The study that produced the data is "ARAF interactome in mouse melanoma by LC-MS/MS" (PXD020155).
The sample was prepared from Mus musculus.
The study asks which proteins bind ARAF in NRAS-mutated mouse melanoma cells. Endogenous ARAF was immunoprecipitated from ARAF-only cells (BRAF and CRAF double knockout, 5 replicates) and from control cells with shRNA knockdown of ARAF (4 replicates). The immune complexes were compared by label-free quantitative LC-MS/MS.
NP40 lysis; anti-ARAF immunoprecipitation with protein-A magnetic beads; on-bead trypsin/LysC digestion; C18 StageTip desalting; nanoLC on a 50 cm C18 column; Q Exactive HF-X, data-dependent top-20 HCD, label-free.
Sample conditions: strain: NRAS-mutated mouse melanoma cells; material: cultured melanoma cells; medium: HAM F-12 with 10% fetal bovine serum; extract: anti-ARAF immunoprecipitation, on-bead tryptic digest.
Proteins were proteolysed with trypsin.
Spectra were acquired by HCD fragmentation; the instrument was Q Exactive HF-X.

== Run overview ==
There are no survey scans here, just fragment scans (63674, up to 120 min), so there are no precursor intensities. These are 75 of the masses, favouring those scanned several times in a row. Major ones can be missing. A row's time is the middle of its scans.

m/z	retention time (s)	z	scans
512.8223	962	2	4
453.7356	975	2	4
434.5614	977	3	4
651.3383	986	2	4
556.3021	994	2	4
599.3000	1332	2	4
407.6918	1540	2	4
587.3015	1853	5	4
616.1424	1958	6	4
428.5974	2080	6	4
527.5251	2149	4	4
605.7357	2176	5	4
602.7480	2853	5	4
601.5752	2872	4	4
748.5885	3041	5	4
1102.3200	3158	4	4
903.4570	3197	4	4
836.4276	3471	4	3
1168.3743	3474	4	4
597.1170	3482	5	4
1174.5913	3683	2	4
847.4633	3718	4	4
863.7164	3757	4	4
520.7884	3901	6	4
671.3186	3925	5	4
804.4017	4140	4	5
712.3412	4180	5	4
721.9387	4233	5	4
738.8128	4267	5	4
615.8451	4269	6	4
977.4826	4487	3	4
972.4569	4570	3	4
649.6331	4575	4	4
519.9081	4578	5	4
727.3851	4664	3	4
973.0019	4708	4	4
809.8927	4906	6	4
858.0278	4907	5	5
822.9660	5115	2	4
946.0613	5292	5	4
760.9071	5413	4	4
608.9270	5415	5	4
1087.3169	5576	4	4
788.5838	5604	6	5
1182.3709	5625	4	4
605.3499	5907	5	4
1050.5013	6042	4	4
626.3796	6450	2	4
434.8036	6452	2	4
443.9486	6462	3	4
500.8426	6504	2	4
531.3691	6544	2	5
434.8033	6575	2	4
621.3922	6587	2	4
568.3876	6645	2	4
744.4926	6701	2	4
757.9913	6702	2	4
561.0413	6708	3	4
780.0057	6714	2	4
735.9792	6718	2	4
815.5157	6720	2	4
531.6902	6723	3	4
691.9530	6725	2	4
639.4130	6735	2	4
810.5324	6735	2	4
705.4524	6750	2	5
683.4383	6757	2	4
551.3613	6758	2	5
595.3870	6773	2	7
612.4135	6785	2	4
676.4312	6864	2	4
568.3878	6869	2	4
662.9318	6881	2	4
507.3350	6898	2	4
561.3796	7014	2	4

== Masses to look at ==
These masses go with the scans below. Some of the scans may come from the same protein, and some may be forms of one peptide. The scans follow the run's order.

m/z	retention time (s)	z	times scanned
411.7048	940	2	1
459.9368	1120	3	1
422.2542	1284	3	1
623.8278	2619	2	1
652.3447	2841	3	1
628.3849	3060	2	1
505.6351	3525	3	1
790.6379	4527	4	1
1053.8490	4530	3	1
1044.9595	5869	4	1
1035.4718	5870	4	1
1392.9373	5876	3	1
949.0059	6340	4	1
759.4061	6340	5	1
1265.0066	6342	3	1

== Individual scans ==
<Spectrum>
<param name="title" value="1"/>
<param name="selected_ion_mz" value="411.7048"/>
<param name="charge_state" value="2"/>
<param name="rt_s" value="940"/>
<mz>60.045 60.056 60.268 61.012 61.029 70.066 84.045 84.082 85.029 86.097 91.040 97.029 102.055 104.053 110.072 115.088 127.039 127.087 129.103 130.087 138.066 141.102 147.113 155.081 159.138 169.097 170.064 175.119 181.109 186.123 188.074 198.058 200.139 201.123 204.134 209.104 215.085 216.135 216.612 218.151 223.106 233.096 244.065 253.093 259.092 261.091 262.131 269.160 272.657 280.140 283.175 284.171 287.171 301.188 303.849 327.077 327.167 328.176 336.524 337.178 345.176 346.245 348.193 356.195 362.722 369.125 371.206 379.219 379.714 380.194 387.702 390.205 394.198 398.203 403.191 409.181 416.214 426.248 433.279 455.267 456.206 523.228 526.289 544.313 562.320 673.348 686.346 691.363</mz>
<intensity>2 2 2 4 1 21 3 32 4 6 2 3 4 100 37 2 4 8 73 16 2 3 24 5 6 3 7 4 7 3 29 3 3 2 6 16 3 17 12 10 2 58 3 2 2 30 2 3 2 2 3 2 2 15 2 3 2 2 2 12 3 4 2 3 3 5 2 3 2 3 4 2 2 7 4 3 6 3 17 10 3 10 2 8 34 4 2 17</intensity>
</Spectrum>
Ranked matches:
1. MEESKAK (secure, 99%)
Matched peaks: 147.113: y1, 218.151: y2, 346.245: y3, 433.279: y4, 562.320: y5, 691.363: y6, 261.091: b2, 129.103: y1-18, 130.087: y1-17, 200.139: y2-18, 201.123: y2-17, 544.313: y5-18, 272.657: y5-18^2, 673.348: y6-18, 337.178: y6-18^2, 233.096: a2, 403.191: precursor-17^2, 216.135: SK internal, 259.092: EE internal, 269.160: SKA-18 internal, 287.171: SKA internal, 327.167: ESK-18 internal, 345.176: ESK internal, 416.214: ESKA internal, 60.045: immonium S, 84.045: immonium E-18, 84.082: immonium K-17, 102.055: immonium E, 104.053: immonium M

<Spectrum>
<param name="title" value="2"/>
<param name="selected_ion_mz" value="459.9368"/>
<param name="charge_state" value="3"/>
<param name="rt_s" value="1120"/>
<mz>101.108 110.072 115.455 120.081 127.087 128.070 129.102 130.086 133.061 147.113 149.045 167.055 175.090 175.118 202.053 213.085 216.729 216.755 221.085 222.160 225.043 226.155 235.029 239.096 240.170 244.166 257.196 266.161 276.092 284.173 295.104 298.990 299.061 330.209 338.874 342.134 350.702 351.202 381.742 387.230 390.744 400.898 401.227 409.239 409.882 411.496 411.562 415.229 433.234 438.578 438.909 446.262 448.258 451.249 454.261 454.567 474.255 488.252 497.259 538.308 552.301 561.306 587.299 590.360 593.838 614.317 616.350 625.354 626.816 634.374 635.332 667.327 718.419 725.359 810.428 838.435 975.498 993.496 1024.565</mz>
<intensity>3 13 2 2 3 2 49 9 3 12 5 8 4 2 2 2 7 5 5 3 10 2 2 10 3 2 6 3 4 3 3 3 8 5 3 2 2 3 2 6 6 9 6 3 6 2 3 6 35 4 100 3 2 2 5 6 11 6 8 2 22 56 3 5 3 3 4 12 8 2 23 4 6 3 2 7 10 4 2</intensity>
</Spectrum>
Ranked matches:
1. KKPDELRNLHK (secure, 99%)
Matched peaks: 147.113: y1, 284.173: y2, 390.744: y6^2, 1024.565: y8, 561.306: y9^2, 625.354: y10^2, 257.196: b2, 129.102: b2^2, 616.350: b10^2, 130.086: y1-17, 266.161: y2-18, 446.262: y7-18^2, 552.301: y9-18^2, 240.170: b2-17, 101.108: a1, 454.261: precursor-17^3, 725.359: PDELRN internal, 110.072: immonium H

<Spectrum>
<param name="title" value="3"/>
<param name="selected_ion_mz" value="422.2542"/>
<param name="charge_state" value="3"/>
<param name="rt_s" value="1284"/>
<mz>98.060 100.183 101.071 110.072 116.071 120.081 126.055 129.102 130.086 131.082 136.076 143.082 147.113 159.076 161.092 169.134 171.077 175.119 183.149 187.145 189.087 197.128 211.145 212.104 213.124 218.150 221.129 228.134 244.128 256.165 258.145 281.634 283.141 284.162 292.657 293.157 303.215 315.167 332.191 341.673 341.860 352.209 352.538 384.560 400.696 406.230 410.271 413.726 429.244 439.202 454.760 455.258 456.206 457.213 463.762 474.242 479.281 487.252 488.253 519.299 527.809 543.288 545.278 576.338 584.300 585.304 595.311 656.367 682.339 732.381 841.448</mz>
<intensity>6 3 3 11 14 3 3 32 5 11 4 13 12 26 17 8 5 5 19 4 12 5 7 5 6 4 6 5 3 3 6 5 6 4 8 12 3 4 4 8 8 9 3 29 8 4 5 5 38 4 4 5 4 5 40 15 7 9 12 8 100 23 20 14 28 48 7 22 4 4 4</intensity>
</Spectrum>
Ranked matches: none found

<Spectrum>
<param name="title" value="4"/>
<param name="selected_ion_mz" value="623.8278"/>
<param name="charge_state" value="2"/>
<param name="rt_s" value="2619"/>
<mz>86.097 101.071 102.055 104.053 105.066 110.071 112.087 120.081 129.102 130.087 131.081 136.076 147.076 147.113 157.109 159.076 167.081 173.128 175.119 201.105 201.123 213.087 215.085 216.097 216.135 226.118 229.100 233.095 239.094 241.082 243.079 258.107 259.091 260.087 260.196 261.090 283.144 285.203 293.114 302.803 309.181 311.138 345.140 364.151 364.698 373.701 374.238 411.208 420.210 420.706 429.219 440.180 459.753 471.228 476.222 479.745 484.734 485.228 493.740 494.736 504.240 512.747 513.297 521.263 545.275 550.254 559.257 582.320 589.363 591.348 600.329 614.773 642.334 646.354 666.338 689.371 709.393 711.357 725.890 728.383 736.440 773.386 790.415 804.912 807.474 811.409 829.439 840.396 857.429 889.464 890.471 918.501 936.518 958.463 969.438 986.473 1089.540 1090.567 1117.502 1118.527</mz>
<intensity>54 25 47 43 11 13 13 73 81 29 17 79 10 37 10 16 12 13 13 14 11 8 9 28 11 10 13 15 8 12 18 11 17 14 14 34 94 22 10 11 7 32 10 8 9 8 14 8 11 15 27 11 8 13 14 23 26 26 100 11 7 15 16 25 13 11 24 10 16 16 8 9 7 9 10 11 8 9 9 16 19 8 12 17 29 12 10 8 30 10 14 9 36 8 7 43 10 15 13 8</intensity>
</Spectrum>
Ranked matches:
1. FYEAFSKNLK (secure, 99%)
Matched peaks: 147.113: y1, 260.196: y2, 374.238: y3, 589.363: y5, 736.440: y6, 807.474: y7, 936.518: y8, 311.138: b2, 440.180: b3, 129.102: y1-18, 130.087: y1-17, 918.501: y8-18, 459.753: y8-18^2, 969.438: b8-18, 485.228: b8-18^2, 283.144: a2, 364.151: YEA internal, 86.097: immonium L/I, 102.055: immonium E, 120.081: immonium F, 136.076: immonium Y

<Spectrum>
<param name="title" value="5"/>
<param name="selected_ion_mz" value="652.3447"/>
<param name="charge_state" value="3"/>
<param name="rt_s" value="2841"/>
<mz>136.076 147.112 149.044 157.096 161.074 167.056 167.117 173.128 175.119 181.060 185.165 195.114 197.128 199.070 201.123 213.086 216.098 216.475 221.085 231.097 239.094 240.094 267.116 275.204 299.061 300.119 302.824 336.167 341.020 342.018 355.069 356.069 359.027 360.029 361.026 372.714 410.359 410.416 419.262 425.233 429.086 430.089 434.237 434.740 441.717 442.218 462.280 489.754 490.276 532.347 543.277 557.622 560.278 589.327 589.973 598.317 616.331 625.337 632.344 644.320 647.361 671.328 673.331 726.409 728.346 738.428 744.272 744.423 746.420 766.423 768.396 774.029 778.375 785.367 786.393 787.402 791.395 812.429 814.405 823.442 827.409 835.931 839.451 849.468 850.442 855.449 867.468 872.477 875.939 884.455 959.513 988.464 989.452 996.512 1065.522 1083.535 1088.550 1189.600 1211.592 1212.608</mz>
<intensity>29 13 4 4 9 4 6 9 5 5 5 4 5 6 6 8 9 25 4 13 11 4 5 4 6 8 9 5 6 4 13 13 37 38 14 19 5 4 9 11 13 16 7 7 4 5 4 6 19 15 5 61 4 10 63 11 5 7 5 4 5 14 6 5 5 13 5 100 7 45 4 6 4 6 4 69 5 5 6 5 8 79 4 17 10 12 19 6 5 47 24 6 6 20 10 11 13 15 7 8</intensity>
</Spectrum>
Ranked matches:
1. RFSVYITESQPDLSGKK (secure, 99%)
Matched peaks: 147.112: y1, 275.204: y2, 419.262: y4, 532.347: y5, 647.361: y6, 744.423: y7, 372.714: y7^2, 872.477: y8, 959.513: y9, 1088.550: y10, 1189.600: y11, 490.276: b4, 766.423: b6, 867.468: b7, 434.237: b7^2, 996.512: b8, 1083.535: b9, 1211.592: b10, 726.409: y7-18, 855.449: y8-17, 849.468: b7-18, 850.442: b7-17, 425.233: b7-18^2, 489.754: b8-18^2, 1065.522: b9-18, 462.280: a4, 738.428: a6, 598.317: PDLSGK internal, 136.076: immonium Y, 434.740: b7^2 isotope

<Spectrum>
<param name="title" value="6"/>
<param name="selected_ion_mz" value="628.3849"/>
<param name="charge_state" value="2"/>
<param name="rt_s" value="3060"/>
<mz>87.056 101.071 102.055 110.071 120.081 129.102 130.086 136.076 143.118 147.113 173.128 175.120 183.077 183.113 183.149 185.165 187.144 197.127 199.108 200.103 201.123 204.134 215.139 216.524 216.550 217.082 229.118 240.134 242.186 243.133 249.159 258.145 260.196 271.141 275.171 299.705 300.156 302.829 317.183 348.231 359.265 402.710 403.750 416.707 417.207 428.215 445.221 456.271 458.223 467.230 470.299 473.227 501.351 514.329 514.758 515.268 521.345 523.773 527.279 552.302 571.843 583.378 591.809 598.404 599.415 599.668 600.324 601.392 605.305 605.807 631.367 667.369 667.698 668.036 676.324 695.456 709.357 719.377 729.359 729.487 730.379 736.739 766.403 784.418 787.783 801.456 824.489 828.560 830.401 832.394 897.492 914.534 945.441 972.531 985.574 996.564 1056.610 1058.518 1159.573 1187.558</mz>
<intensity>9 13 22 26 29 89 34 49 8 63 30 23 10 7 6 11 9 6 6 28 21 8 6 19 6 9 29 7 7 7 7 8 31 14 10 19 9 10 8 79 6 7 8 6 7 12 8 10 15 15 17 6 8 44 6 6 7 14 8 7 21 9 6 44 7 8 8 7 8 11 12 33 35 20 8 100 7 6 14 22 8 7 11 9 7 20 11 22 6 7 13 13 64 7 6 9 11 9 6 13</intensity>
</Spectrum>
Ranked matches:
1. LDAQVKELVLK (secure, 99%)
Matched peaks: 147.113: y1, 260.196: y2, 359.265: y3, 601.392: y5, 729.487: y6, 828.560: y7, 514.329: y9^2, 571.843: y10^2, 229.118: b2, 300.156: b3, 428.215: b4, 527.279: b5, 784.418: b7, 996.564: b9, 129.102: y1-18, 130.086: y1-17, 242.186: y2-18, 583.378: y5-18, 470.299: y8-17^2, 766.403: b7-18, 201.123: a2, 101.071: immonium Q, 102.055: immonium E
Further peaks fit a co-eluting peptide: RWIGSETDLEPPVVKR (3+), giving 175.120: y1, 456.271: b3, 501.351: y4, 598.404: y5, 600.324: b5, 695.456: y6, 945.441: b8

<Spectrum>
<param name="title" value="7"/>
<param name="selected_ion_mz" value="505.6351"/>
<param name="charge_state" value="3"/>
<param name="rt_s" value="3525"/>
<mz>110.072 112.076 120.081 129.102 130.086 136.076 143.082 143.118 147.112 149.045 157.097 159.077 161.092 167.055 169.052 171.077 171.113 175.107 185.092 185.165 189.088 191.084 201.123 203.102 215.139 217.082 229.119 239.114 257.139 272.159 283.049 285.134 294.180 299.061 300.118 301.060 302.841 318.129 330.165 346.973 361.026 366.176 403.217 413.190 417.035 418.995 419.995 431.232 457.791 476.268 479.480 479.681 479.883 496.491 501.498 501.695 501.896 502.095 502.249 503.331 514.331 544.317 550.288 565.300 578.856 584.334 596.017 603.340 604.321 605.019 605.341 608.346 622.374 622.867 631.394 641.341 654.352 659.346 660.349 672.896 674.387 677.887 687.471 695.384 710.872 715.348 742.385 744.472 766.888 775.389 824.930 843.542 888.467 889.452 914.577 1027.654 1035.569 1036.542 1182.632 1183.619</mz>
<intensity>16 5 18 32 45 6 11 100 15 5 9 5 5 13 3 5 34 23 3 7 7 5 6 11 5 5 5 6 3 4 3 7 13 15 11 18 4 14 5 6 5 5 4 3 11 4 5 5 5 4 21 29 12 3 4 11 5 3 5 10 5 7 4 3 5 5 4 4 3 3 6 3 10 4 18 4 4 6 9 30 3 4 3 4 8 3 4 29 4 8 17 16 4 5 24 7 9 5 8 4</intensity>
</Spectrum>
Ranked matches:
1. AVTSEIAVLQSRLK (secure, 99%)
Matched peaks: 147.112: y1, 503.331: y4, 631.394: y5, 744.472: y6, 843.542: y7, 914.577: y8, 457.791: y8^2, 1027.654: y9, 514.331: y9^2, 578.856: y10^2, 622.374: y11^2, 672.896: y12^2, 171.113: b2, 272.159: b3, 129.102: y1-18, 130.086: y1-17, 654.352: b7-18, 143.118: a2, 300.118: TSE-18 internal, 318.129: TSE internal, 330.165: SEI internal

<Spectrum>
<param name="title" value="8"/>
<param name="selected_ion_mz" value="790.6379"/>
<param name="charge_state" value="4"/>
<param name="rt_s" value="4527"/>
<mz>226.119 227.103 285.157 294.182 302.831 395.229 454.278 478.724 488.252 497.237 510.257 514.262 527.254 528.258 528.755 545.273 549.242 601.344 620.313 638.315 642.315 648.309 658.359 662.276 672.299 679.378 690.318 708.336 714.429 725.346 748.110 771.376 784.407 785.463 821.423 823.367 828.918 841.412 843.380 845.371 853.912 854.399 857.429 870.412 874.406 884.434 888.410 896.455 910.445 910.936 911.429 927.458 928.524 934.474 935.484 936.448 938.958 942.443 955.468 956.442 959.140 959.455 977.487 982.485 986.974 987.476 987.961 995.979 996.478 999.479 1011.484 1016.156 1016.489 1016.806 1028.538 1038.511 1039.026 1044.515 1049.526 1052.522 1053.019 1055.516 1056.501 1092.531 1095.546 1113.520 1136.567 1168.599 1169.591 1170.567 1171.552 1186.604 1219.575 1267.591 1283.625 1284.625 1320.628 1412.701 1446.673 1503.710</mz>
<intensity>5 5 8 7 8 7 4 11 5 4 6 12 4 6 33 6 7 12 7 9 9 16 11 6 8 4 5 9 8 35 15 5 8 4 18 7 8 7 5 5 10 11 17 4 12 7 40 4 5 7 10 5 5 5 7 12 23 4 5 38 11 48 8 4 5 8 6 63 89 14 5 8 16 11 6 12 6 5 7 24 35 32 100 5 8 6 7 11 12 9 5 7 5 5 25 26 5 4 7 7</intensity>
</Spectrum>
Ranked matches:
1. LGNPSRSEDVLDYGPFKDIPAYSQDTFK (secure, 99%)
Matched peaks: 294.182: y2, 395.229: y3, 510.257: y4, 638.315: y5, 725.346: y6, 888.410: y7, 959.455: y8, 1056.501: y9, 528.755: y9^2, 1169.591: y10, 1284.625: y11, 1412.701: y12, 828.918: y14^2, 857.429: y15^2, 938.958: y16^2, 996.478: y17^2, 1053.019: y18^2, 959.140: y25^3, 748.110: y26^4, 1016.156: y27^3, 285.157: b3, 841.412: b8, 956.442: b9, 478.724: b9^2, 1055.516: b10, 528.258: b10^2, 1168.599: b11, 1283.625: b12, 642.315: b12^2, 1446.673: b13, 1503.710: b14, 995.979: b18^2, 1052.522: b19^2, 1136.567: b21^2, 1267.591: y11-17, 987.961: y17-17^2, 1044.515: y18-17^2, 986.974: b18-18^2, 987.476: b18-17^2, 1092.531: b20-17^2, 488.252: PFKD internal, 662.276: PAYSQD internal, 672.299: PSRSED internal, 1016.489: y27^3 isotope

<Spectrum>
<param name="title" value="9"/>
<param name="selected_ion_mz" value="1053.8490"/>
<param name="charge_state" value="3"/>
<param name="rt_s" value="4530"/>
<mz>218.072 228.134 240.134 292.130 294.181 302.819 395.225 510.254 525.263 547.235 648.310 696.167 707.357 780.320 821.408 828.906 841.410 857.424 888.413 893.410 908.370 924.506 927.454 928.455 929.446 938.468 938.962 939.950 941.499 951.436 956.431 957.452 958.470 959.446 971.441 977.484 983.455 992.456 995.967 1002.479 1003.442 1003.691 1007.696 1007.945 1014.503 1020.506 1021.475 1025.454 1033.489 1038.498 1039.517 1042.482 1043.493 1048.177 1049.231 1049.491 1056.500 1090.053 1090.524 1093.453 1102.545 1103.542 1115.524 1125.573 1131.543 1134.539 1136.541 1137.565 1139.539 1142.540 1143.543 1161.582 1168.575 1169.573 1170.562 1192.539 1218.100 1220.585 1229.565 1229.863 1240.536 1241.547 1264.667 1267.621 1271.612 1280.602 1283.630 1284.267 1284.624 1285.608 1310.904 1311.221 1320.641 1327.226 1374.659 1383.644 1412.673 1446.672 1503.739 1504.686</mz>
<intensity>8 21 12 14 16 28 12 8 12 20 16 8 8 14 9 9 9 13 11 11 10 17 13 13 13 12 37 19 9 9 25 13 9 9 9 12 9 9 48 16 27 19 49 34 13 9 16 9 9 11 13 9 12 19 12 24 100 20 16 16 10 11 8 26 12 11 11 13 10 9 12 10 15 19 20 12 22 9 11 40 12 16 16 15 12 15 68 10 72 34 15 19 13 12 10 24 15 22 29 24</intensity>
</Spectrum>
The same neutral mass as scan 8, in a different charge state and at about the same time. Shared peaks include scan 8's y7, y8, y9, y10, y11, y14^2, y15^2 and y16^2.
Ranked matches:
1. LGNPSRSEDVLDYGPFKDIPAYSQDTFK (secure, 99%)
Matched peaks: 294.181: y2, 395.225: y3, 510.254: y4, 888.413: y7, 959.446: y8, 1056.500: y9, 1169.573: y10, 1284.624: y11, 828.906: y14^2, 857.424: y15^2, 938.962: y16^2, 1102.545: y19^2, 841.410: b8, 956.431: b9, 1168.575: b11, 1283.630: b12, 1446.672: b13, 938.468: b17^2, 995.967: b18^2, 1218.100: b22^2, 1038.498: b10-17, 929.446: b17-18^2, 1374.659: b25-17^2, 1048.177: precursor-17^3

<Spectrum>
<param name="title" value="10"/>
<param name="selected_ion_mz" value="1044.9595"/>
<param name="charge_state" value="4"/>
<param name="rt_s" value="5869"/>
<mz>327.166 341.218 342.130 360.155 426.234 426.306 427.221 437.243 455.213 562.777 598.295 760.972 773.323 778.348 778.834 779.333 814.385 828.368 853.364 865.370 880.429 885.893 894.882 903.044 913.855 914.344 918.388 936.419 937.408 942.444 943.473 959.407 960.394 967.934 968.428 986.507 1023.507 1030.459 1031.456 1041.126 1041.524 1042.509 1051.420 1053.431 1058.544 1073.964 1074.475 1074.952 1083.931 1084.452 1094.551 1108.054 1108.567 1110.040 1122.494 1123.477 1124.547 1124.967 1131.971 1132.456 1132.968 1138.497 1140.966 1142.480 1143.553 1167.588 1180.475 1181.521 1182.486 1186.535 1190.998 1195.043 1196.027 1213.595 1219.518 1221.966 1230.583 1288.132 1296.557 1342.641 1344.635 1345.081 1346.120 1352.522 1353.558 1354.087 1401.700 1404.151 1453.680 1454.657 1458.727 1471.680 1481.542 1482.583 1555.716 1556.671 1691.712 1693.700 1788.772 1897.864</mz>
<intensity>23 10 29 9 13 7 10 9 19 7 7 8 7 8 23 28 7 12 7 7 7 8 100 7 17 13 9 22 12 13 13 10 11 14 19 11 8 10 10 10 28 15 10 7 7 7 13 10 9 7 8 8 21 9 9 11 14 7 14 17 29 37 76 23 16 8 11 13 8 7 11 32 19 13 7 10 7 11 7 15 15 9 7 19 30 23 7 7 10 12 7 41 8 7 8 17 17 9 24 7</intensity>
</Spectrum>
Ranked matches:
1. LGLGIDEDEVTAEEPSAAVPDEIPPLEGDEDASRMEEVD and a calcium ion in place of two protons (+37.947 Da), position not fixed by the fragments (uncertain, 40%)
Matched peaks: 778.348: y6, 865.370: y7, 936.419: y8, 1051.420: y9, 1180.475: y10, 1352.522: y12, 1481.542: y13, 1691.712: y15, 1788.772: y16, 894.882: y16^2, 1140.966: y20^2, 1353.558: y25^2, 341.218: b4, 942.444: b9, 1041.524: b10, 1213.595: b12, 1342.641: b13, 1471.680: b14, 918.388: y8-18, 885.893: y16-18^2, 1083.931: y19-17^2, 1131.971: y20-18^2, 1132.456: y20-17^2, 1296.557: y24-17^2, 1345.081: y25-17^2, 1023.507: b10-18, 1124.547: b11-18, 1453.680: b14-18, 327.166: PSAA internal, 426.234: PSAAV internal, 437.243: EIPP internal

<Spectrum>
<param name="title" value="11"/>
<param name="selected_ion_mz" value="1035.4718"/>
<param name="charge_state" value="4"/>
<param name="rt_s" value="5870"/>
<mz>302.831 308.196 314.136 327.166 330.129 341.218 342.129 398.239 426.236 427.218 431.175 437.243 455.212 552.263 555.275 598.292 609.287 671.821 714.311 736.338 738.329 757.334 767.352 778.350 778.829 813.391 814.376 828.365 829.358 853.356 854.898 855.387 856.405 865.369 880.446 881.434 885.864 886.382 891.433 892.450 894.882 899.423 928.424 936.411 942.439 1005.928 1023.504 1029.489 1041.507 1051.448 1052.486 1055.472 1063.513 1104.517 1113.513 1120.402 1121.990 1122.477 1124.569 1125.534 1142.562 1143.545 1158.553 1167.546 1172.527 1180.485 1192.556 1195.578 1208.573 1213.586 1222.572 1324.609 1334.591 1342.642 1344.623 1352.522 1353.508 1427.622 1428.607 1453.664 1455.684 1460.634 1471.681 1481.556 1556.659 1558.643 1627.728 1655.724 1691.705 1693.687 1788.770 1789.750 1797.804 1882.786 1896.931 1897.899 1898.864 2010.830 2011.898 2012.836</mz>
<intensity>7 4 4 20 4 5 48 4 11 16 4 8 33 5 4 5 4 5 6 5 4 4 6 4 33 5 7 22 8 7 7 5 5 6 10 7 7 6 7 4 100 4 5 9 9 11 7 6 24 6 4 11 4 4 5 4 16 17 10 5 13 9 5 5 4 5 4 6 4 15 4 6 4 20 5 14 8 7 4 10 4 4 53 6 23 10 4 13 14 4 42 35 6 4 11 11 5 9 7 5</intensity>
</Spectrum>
Ranked matches:
1. LGLGIDEDEVTAEEPSAAVPDEIPPLEGDEDASRMEEVD (secure, 99%)
Matched peaks: 778.350: y6, 865.369: y7, 936.411: y8, 1051.448: y9, 1180.485: y10, 1352.522: y12, 1481.556: y13, 1691.705: y15, 1788.770: y16, 894.882: y16^2, 1121.990: y20^2, 1334.591: y25^2, 341.218: b4, 813.391: b8, 942.439: b9, 1041.507: b10, 1142.562: b11, 1213.586: b12, 1342.642: b13, 1471.681: b14, 1797.804: b18, 1896.931: b19, 885.864: y16-18^2, 886.382: y16-17^2, 2012.836: y18-18, 1023.504: b10-18, 1124.569: b11-18, 1195.578: b12-18, 1324.609: b13-18, 1453.664: b14-18, 308.196: IPP internal, 314.136: EPS internal, 327.166: PSAA internal, 330.129: AEE internal, 342.129: PDE internal, 426.236: PSAAV internal, 431.175: TAEE internal, 455.212: PDEI internal, 552.263: PDEIP internal, 609.287: PPLEGD internal

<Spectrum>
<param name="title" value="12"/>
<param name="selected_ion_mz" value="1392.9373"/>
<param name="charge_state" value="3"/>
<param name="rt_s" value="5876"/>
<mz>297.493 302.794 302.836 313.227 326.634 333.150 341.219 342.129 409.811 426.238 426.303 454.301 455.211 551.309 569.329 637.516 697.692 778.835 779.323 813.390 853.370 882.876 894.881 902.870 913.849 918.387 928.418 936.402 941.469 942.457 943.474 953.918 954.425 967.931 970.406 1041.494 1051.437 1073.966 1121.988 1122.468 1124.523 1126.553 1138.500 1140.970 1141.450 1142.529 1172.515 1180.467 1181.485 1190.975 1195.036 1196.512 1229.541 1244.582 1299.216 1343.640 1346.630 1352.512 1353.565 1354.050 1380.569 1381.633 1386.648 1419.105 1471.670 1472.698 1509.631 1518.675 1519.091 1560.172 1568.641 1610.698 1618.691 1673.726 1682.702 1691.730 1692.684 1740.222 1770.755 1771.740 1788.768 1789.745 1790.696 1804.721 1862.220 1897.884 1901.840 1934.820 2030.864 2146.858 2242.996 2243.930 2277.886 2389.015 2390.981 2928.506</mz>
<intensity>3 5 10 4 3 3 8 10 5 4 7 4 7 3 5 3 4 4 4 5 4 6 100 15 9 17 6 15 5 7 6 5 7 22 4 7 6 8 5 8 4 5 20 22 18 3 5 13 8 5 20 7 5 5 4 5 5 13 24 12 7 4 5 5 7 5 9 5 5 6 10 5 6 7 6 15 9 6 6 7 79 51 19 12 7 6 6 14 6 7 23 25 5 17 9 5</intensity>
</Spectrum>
Ranked matches:
1. LGLGIDEDEVTAEEPSAAVPDEIPPLEGDEDASRMEEVD plus a calcium ion in place of two protons (+37.947 Da), site not determined (uncertain, 40%)
Matched peaks: 936.402: y8, 1051.437: y9, 1180.467: y10, 1352.512: y12, 1691.730: y15, 1788.768: y16, 894.881: y16^2, 1901.840: y17, 2030.864: y18, 2242.996: y20, 1121.988: y20^2, 1568.641: y29^2, 1682.702: y31^2, 1740.222: y32^2, 1804.721: y33^2, 341.219: b4, 454.301: b5, 569.329: b6, 813.390: b8, 942.457: b9, 1041.494: b10, 1380.569: b13, 1509.631: b14, 1934.820: b19, 2389.015: b23, 918.387: y8-18, 1673.726: y15-18, 1770.755: y16-18, 1771.740: y16-17, 1560.172: y29-17^2, 551.309: b6-18, 426.303: a5, 342.129: PDE internal, 455.211: PDEI internal

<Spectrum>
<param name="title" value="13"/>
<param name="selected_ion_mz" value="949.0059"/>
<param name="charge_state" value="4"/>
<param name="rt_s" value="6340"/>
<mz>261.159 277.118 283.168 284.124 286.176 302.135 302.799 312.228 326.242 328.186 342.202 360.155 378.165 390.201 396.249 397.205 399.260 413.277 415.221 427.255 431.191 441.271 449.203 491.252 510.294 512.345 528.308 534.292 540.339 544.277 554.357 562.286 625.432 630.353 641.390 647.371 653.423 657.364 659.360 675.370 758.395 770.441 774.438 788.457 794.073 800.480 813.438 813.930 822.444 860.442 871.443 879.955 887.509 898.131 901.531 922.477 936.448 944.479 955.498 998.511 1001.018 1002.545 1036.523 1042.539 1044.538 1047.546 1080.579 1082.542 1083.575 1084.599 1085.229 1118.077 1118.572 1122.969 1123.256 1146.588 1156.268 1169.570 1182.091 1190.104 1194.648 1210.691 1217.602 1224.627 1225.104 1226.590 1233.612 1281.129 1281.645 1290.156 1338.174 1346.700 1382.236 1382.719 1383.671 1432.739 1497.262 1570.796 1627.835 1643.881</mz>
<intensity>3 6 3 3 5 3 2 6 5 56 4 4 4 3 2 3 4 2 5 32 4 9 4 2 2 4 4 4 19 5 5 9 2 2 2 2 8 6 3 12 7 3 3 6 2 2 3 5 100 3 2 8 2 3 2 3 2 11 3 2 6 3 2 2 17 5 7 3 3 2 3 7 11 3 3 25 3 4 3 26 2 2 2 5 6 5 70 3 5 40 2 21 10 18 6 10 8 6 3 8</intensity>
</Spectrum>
Ranked matches:
1. DLVVLLFETALLSSGFSLEDPQTHSNRIYRMIK (secure, 99%)
Matched peaks: 659.360: y10^2, 1643.881: y13, 822.444: y13^2, 879.955: y14^2, 944.479: y15^2, 1001.018: y16^2, 1044.538: y17^2, 1118.077: y18^2, 1146.588: y19^2, 1190.104: y20^2, 1233.612: y21^2, 1290.156: y22^2, 860.442: y22^3, 1346.700: y23^2, 898.131: y23^3, 1432.739: y25^2, 955.498: y25^3, 1497.262: y26^2, 998.511: y26^3, 1570.796: y27^2, 1085.229: y28^3, 328.186: b3, 427.255: b4, 540.339: b5, 653.423: b6, 813.438: y13-18^2, 813.930: y13-17^2, 871.443: y14-17^2, 1225.104: y21-17^2, 1281.645: y22-17^2, 1338.174: y23-17^2, 399.260: a4, 512.345: a5, 625.432: a6, 261.159: LF internal, 277.118: FE internal, 284.124: ETA-18 internal, 286.176: TAL internal, 302.135: ETA internal, 312.228: LVV internal, 326.242: VLL internal, 360.155: FET-18 internal, 378.165: FET internal, 390.201: LFE internal, 415.221: ETAL internal, 449.203: FETA internal, 491.252: LFET internal, 1118.572: y18^2 isotope

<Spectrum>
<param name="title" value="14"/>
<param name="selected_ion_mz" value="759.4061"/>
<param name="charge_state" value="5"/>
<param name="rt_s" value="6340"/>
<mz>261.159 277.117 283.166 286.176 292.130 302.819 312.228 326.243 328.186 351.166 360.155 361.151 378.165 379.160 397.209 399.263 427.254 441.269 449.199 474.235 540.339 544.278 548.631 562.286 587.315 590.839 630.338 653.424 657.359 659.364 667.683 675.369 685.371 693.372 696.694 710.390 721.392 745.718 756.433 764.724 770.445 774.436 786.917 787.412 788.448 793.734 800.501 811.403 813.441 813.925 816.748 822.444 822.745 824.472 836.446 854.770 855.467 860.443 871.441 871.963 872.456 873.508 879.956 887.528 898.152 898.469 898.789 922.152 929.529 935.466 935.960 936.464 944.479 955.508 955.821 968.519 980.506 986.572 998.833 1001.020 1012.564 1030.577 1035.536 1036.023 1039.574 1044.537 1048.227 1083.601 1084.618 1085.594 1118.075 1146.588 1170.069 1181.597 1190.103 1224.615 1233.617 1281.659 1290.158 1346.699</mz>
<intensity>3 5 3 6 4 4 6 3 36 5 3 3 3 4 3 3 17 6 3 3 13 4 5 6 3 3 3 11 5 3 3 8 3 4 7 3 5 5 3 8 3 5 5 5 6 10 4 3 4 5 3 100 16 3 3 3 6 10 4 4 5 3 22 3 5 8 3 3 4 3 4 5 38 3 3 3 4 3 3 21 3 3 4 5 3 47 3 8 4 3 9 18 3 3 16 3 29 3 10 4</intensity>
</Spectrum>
The same neutral mass as scan 13, in a different charge state and at about the same time. Recurring here: scan 13's y17^2, y18^2, y19^2, y20^2, y21^2, y22^2, y22^3 and y23^2.
Ranked matches:
1. DLVVLLFETALLSSGFSLEDPQTHSNRIYRMIK (secure, 99%)
Matched peaks: 590.839: y9^2, 659.364: y10^2, 822.444: y13^2, 548.631: y13^3, 879.956: y14^2, 944.479: y15^2, 1001.020: y16^2, 667.683: y16^3, 1044.537: y17^2, 696.694: y17^3, 1118.075: y18^2, 745.718: y18^3, 1146.588: y19^2, 764.724: y19^3, 1190.103: y20^2, 793.734: y20^3, 1233.617: y21^2, 822.745: y21^3, 1290.158: y22^2, 860.443: y22^3, 1346.699: y23^2, 328.186: b3, 427.254: b4, 540.339: b5, 653.424: b6, 800.501: b7, 929.529: b8, 1030.577: b9, 693.372: y5-17, 813.441: y13-18^2, 813.925: y13-17^2, 871.441: y14-17^2, 935.466: y15-18^2, 935.960: y15-17^2, 1035.536: y17-18^2, 1036.023: y17-17^2, 1181.597: y20-17^2, 1224.615: y21-18^2, 1012.564: b9-18, 1083.601: b10-18, 399.263: a4, 261.159: LF internal, 277.117: FE internal, 286.176: TAL internal, 292.130: SGF internal, 312.228: LVV internal, 326.243: VLL internal, 360.155: FET-18 internal, 378.165: FET internal, 379.160: SSGF internal, 936.464: y15-17^2 isotope

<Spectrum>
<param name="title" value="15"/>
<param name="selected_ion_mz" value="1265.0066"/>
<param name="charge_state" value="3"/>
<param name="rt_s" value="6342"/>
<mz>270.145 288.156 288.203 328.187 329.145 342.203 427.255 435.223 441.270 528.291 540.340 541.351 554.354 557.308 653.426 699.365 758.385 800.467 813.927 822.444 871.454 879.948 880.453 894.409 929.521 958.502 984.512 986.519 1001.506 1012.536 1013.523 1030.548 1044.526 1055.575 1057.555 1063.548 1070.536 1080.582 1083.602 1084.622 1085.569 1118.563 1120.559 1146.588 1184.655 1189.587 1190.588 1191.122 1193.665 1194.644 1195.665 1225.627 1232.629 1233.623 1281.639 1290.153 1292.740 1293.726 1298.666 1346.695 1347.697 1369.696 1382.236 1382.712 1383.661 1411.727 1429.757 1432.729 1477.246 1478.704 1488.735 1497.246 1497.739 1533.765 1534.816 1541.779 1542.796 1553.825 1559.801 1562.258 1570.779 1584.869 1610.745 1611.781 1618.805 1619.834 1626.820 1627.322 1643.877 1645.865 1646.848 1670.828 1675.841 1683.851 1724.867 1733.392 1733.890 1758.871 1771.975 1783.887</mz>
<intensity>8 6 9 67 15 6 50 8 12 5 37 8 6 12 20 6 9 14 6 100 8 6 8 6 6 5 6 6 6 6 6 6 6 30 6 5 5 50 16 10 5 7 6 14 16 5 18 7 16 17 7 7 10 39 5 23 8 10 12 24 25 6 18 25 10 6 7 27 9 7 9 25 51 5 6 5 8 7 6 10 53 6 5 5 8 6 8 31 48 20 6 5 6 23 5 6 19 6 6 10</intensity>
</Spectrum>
The same neutral mass as scan 13, at another charge and at about the same time. The peaks in common include that scan's y17^2, y19^2, y21^2, y22^2, y23^2, y25^2, y26^2 and y27^2.
Ranked matches:
1. DLVVLLFETALLSSGFSLEDPQTHSNRIYRMIK (probable, 90%)
Matched peaks: 1643.877: y13, 822.444: y13^2, 879.948: y14^2, 1044.526: y17^2, 1146.588: y19^2, 1233.623: y21^2, 1290.153: y22^2, 1346.695: y23^2, 1382.236: y24^2, 1432.729: y25^2, 1497.246: y26^2, 1570.779: y27^2, 1627.322: y28^2, 1683.851: y29^2, 1733.392: y30^2, 328.187: b3, 427.255: b4, 540.340: b5, 653.426: b6, 929.521: b8, 813.927: y13-17^2, 871.454: y14-17^2, 1281.639: y22-17^2, 1488.735: y26-17^2, 1562.258: y27-17^2, 1618.805: y28-17^2, 1724.867: y30-17^2, 1083.602: b10-18, 1298.666: b24-17^2, 1477.246: b27-17^2, 1533.765: b28-17^2, 1758.871: b31-17^2, 270.145: LSS-18 internal, 288.156: LSS internal, 880.453: y14^2 isotope, 1497.739: y26^2 isotope, 1733.890: y30^2 isotope

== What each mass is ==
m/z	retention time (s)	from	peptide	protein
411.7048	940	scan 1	MEESKAK	Hsp90ab1
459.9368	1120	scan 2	KKPDELRNLHK	Dek
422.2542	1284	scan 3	unknown	-
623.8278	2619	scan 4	FYEAFSKNLK	Hsp90ab1
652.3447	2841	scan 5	RFSVYITESQPDLSGKK	Eif2b1
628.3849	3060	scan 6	LDAQVKELVLK	Rpn1
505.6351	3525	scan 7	AVTSEIAVLQSRLK	Rpn1
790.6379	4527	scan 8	LGNPSRSEDVLDYGPFKDIPAYSQDTFK	Rpn1
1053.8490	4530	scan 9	LGNPSRSEDVLDYGPFKDIPAYSQDTFK	Rpn1
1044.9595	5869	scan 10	LGLGIDEDEVTAEEPSAAVPDEIPPLEGDEDASRMEEVD and a calcium ion in place of two protons (+37.947 Da), position not fixed by the fragments (only a guess)	Hsp90ab1, if the peptide is right
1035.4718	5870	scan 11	LGLGIDEDEVTAEEPSAAVPDEIPPLEGDEDASRMEEVD	Hsp90ab1
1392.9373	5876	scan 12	LGLGIDEDEVTAEEPSAAVPDEIPPLEGDEDASRMEEVD, carrying a calcium ion in place of two protons (+37.947 Da) at an undetermined site (only a guess)	Hsp90ab1, if the peptide is right
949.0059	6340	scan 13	DLVVLLFETALLSSGFSLEDPQTHSNRIYRMIK	Hsp90ab1
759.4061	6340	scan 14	DLVVLLFETALLSSGFSLEDPQTHSNRIYRMIK	Hsp90ab1
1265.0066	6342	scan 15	DLVVLLFETALLSSGFSLEDPQTHSNRIYRMIK	Hsp90ab1

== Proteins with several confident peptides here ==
- Scans 1, 4, 11, 13, 14 and 15: 4 peptides of Heat shock protein HSP 90-beta (Hsp90ab1, P11499). These scans cover residues 429-438, 553-559 and 653-724 of its 724 residues. Scans 10 and 12 may belong here too.
- Scans 6, 7, 8 and 9: 3 peptides of Dolichyl-diphosphooligosaccharide--protein glycosyltransferase subunit 1 (Rpn1, Q91YQ5). These scans cover residues 189-216, 526-539 and 555-565 of its 608 residues.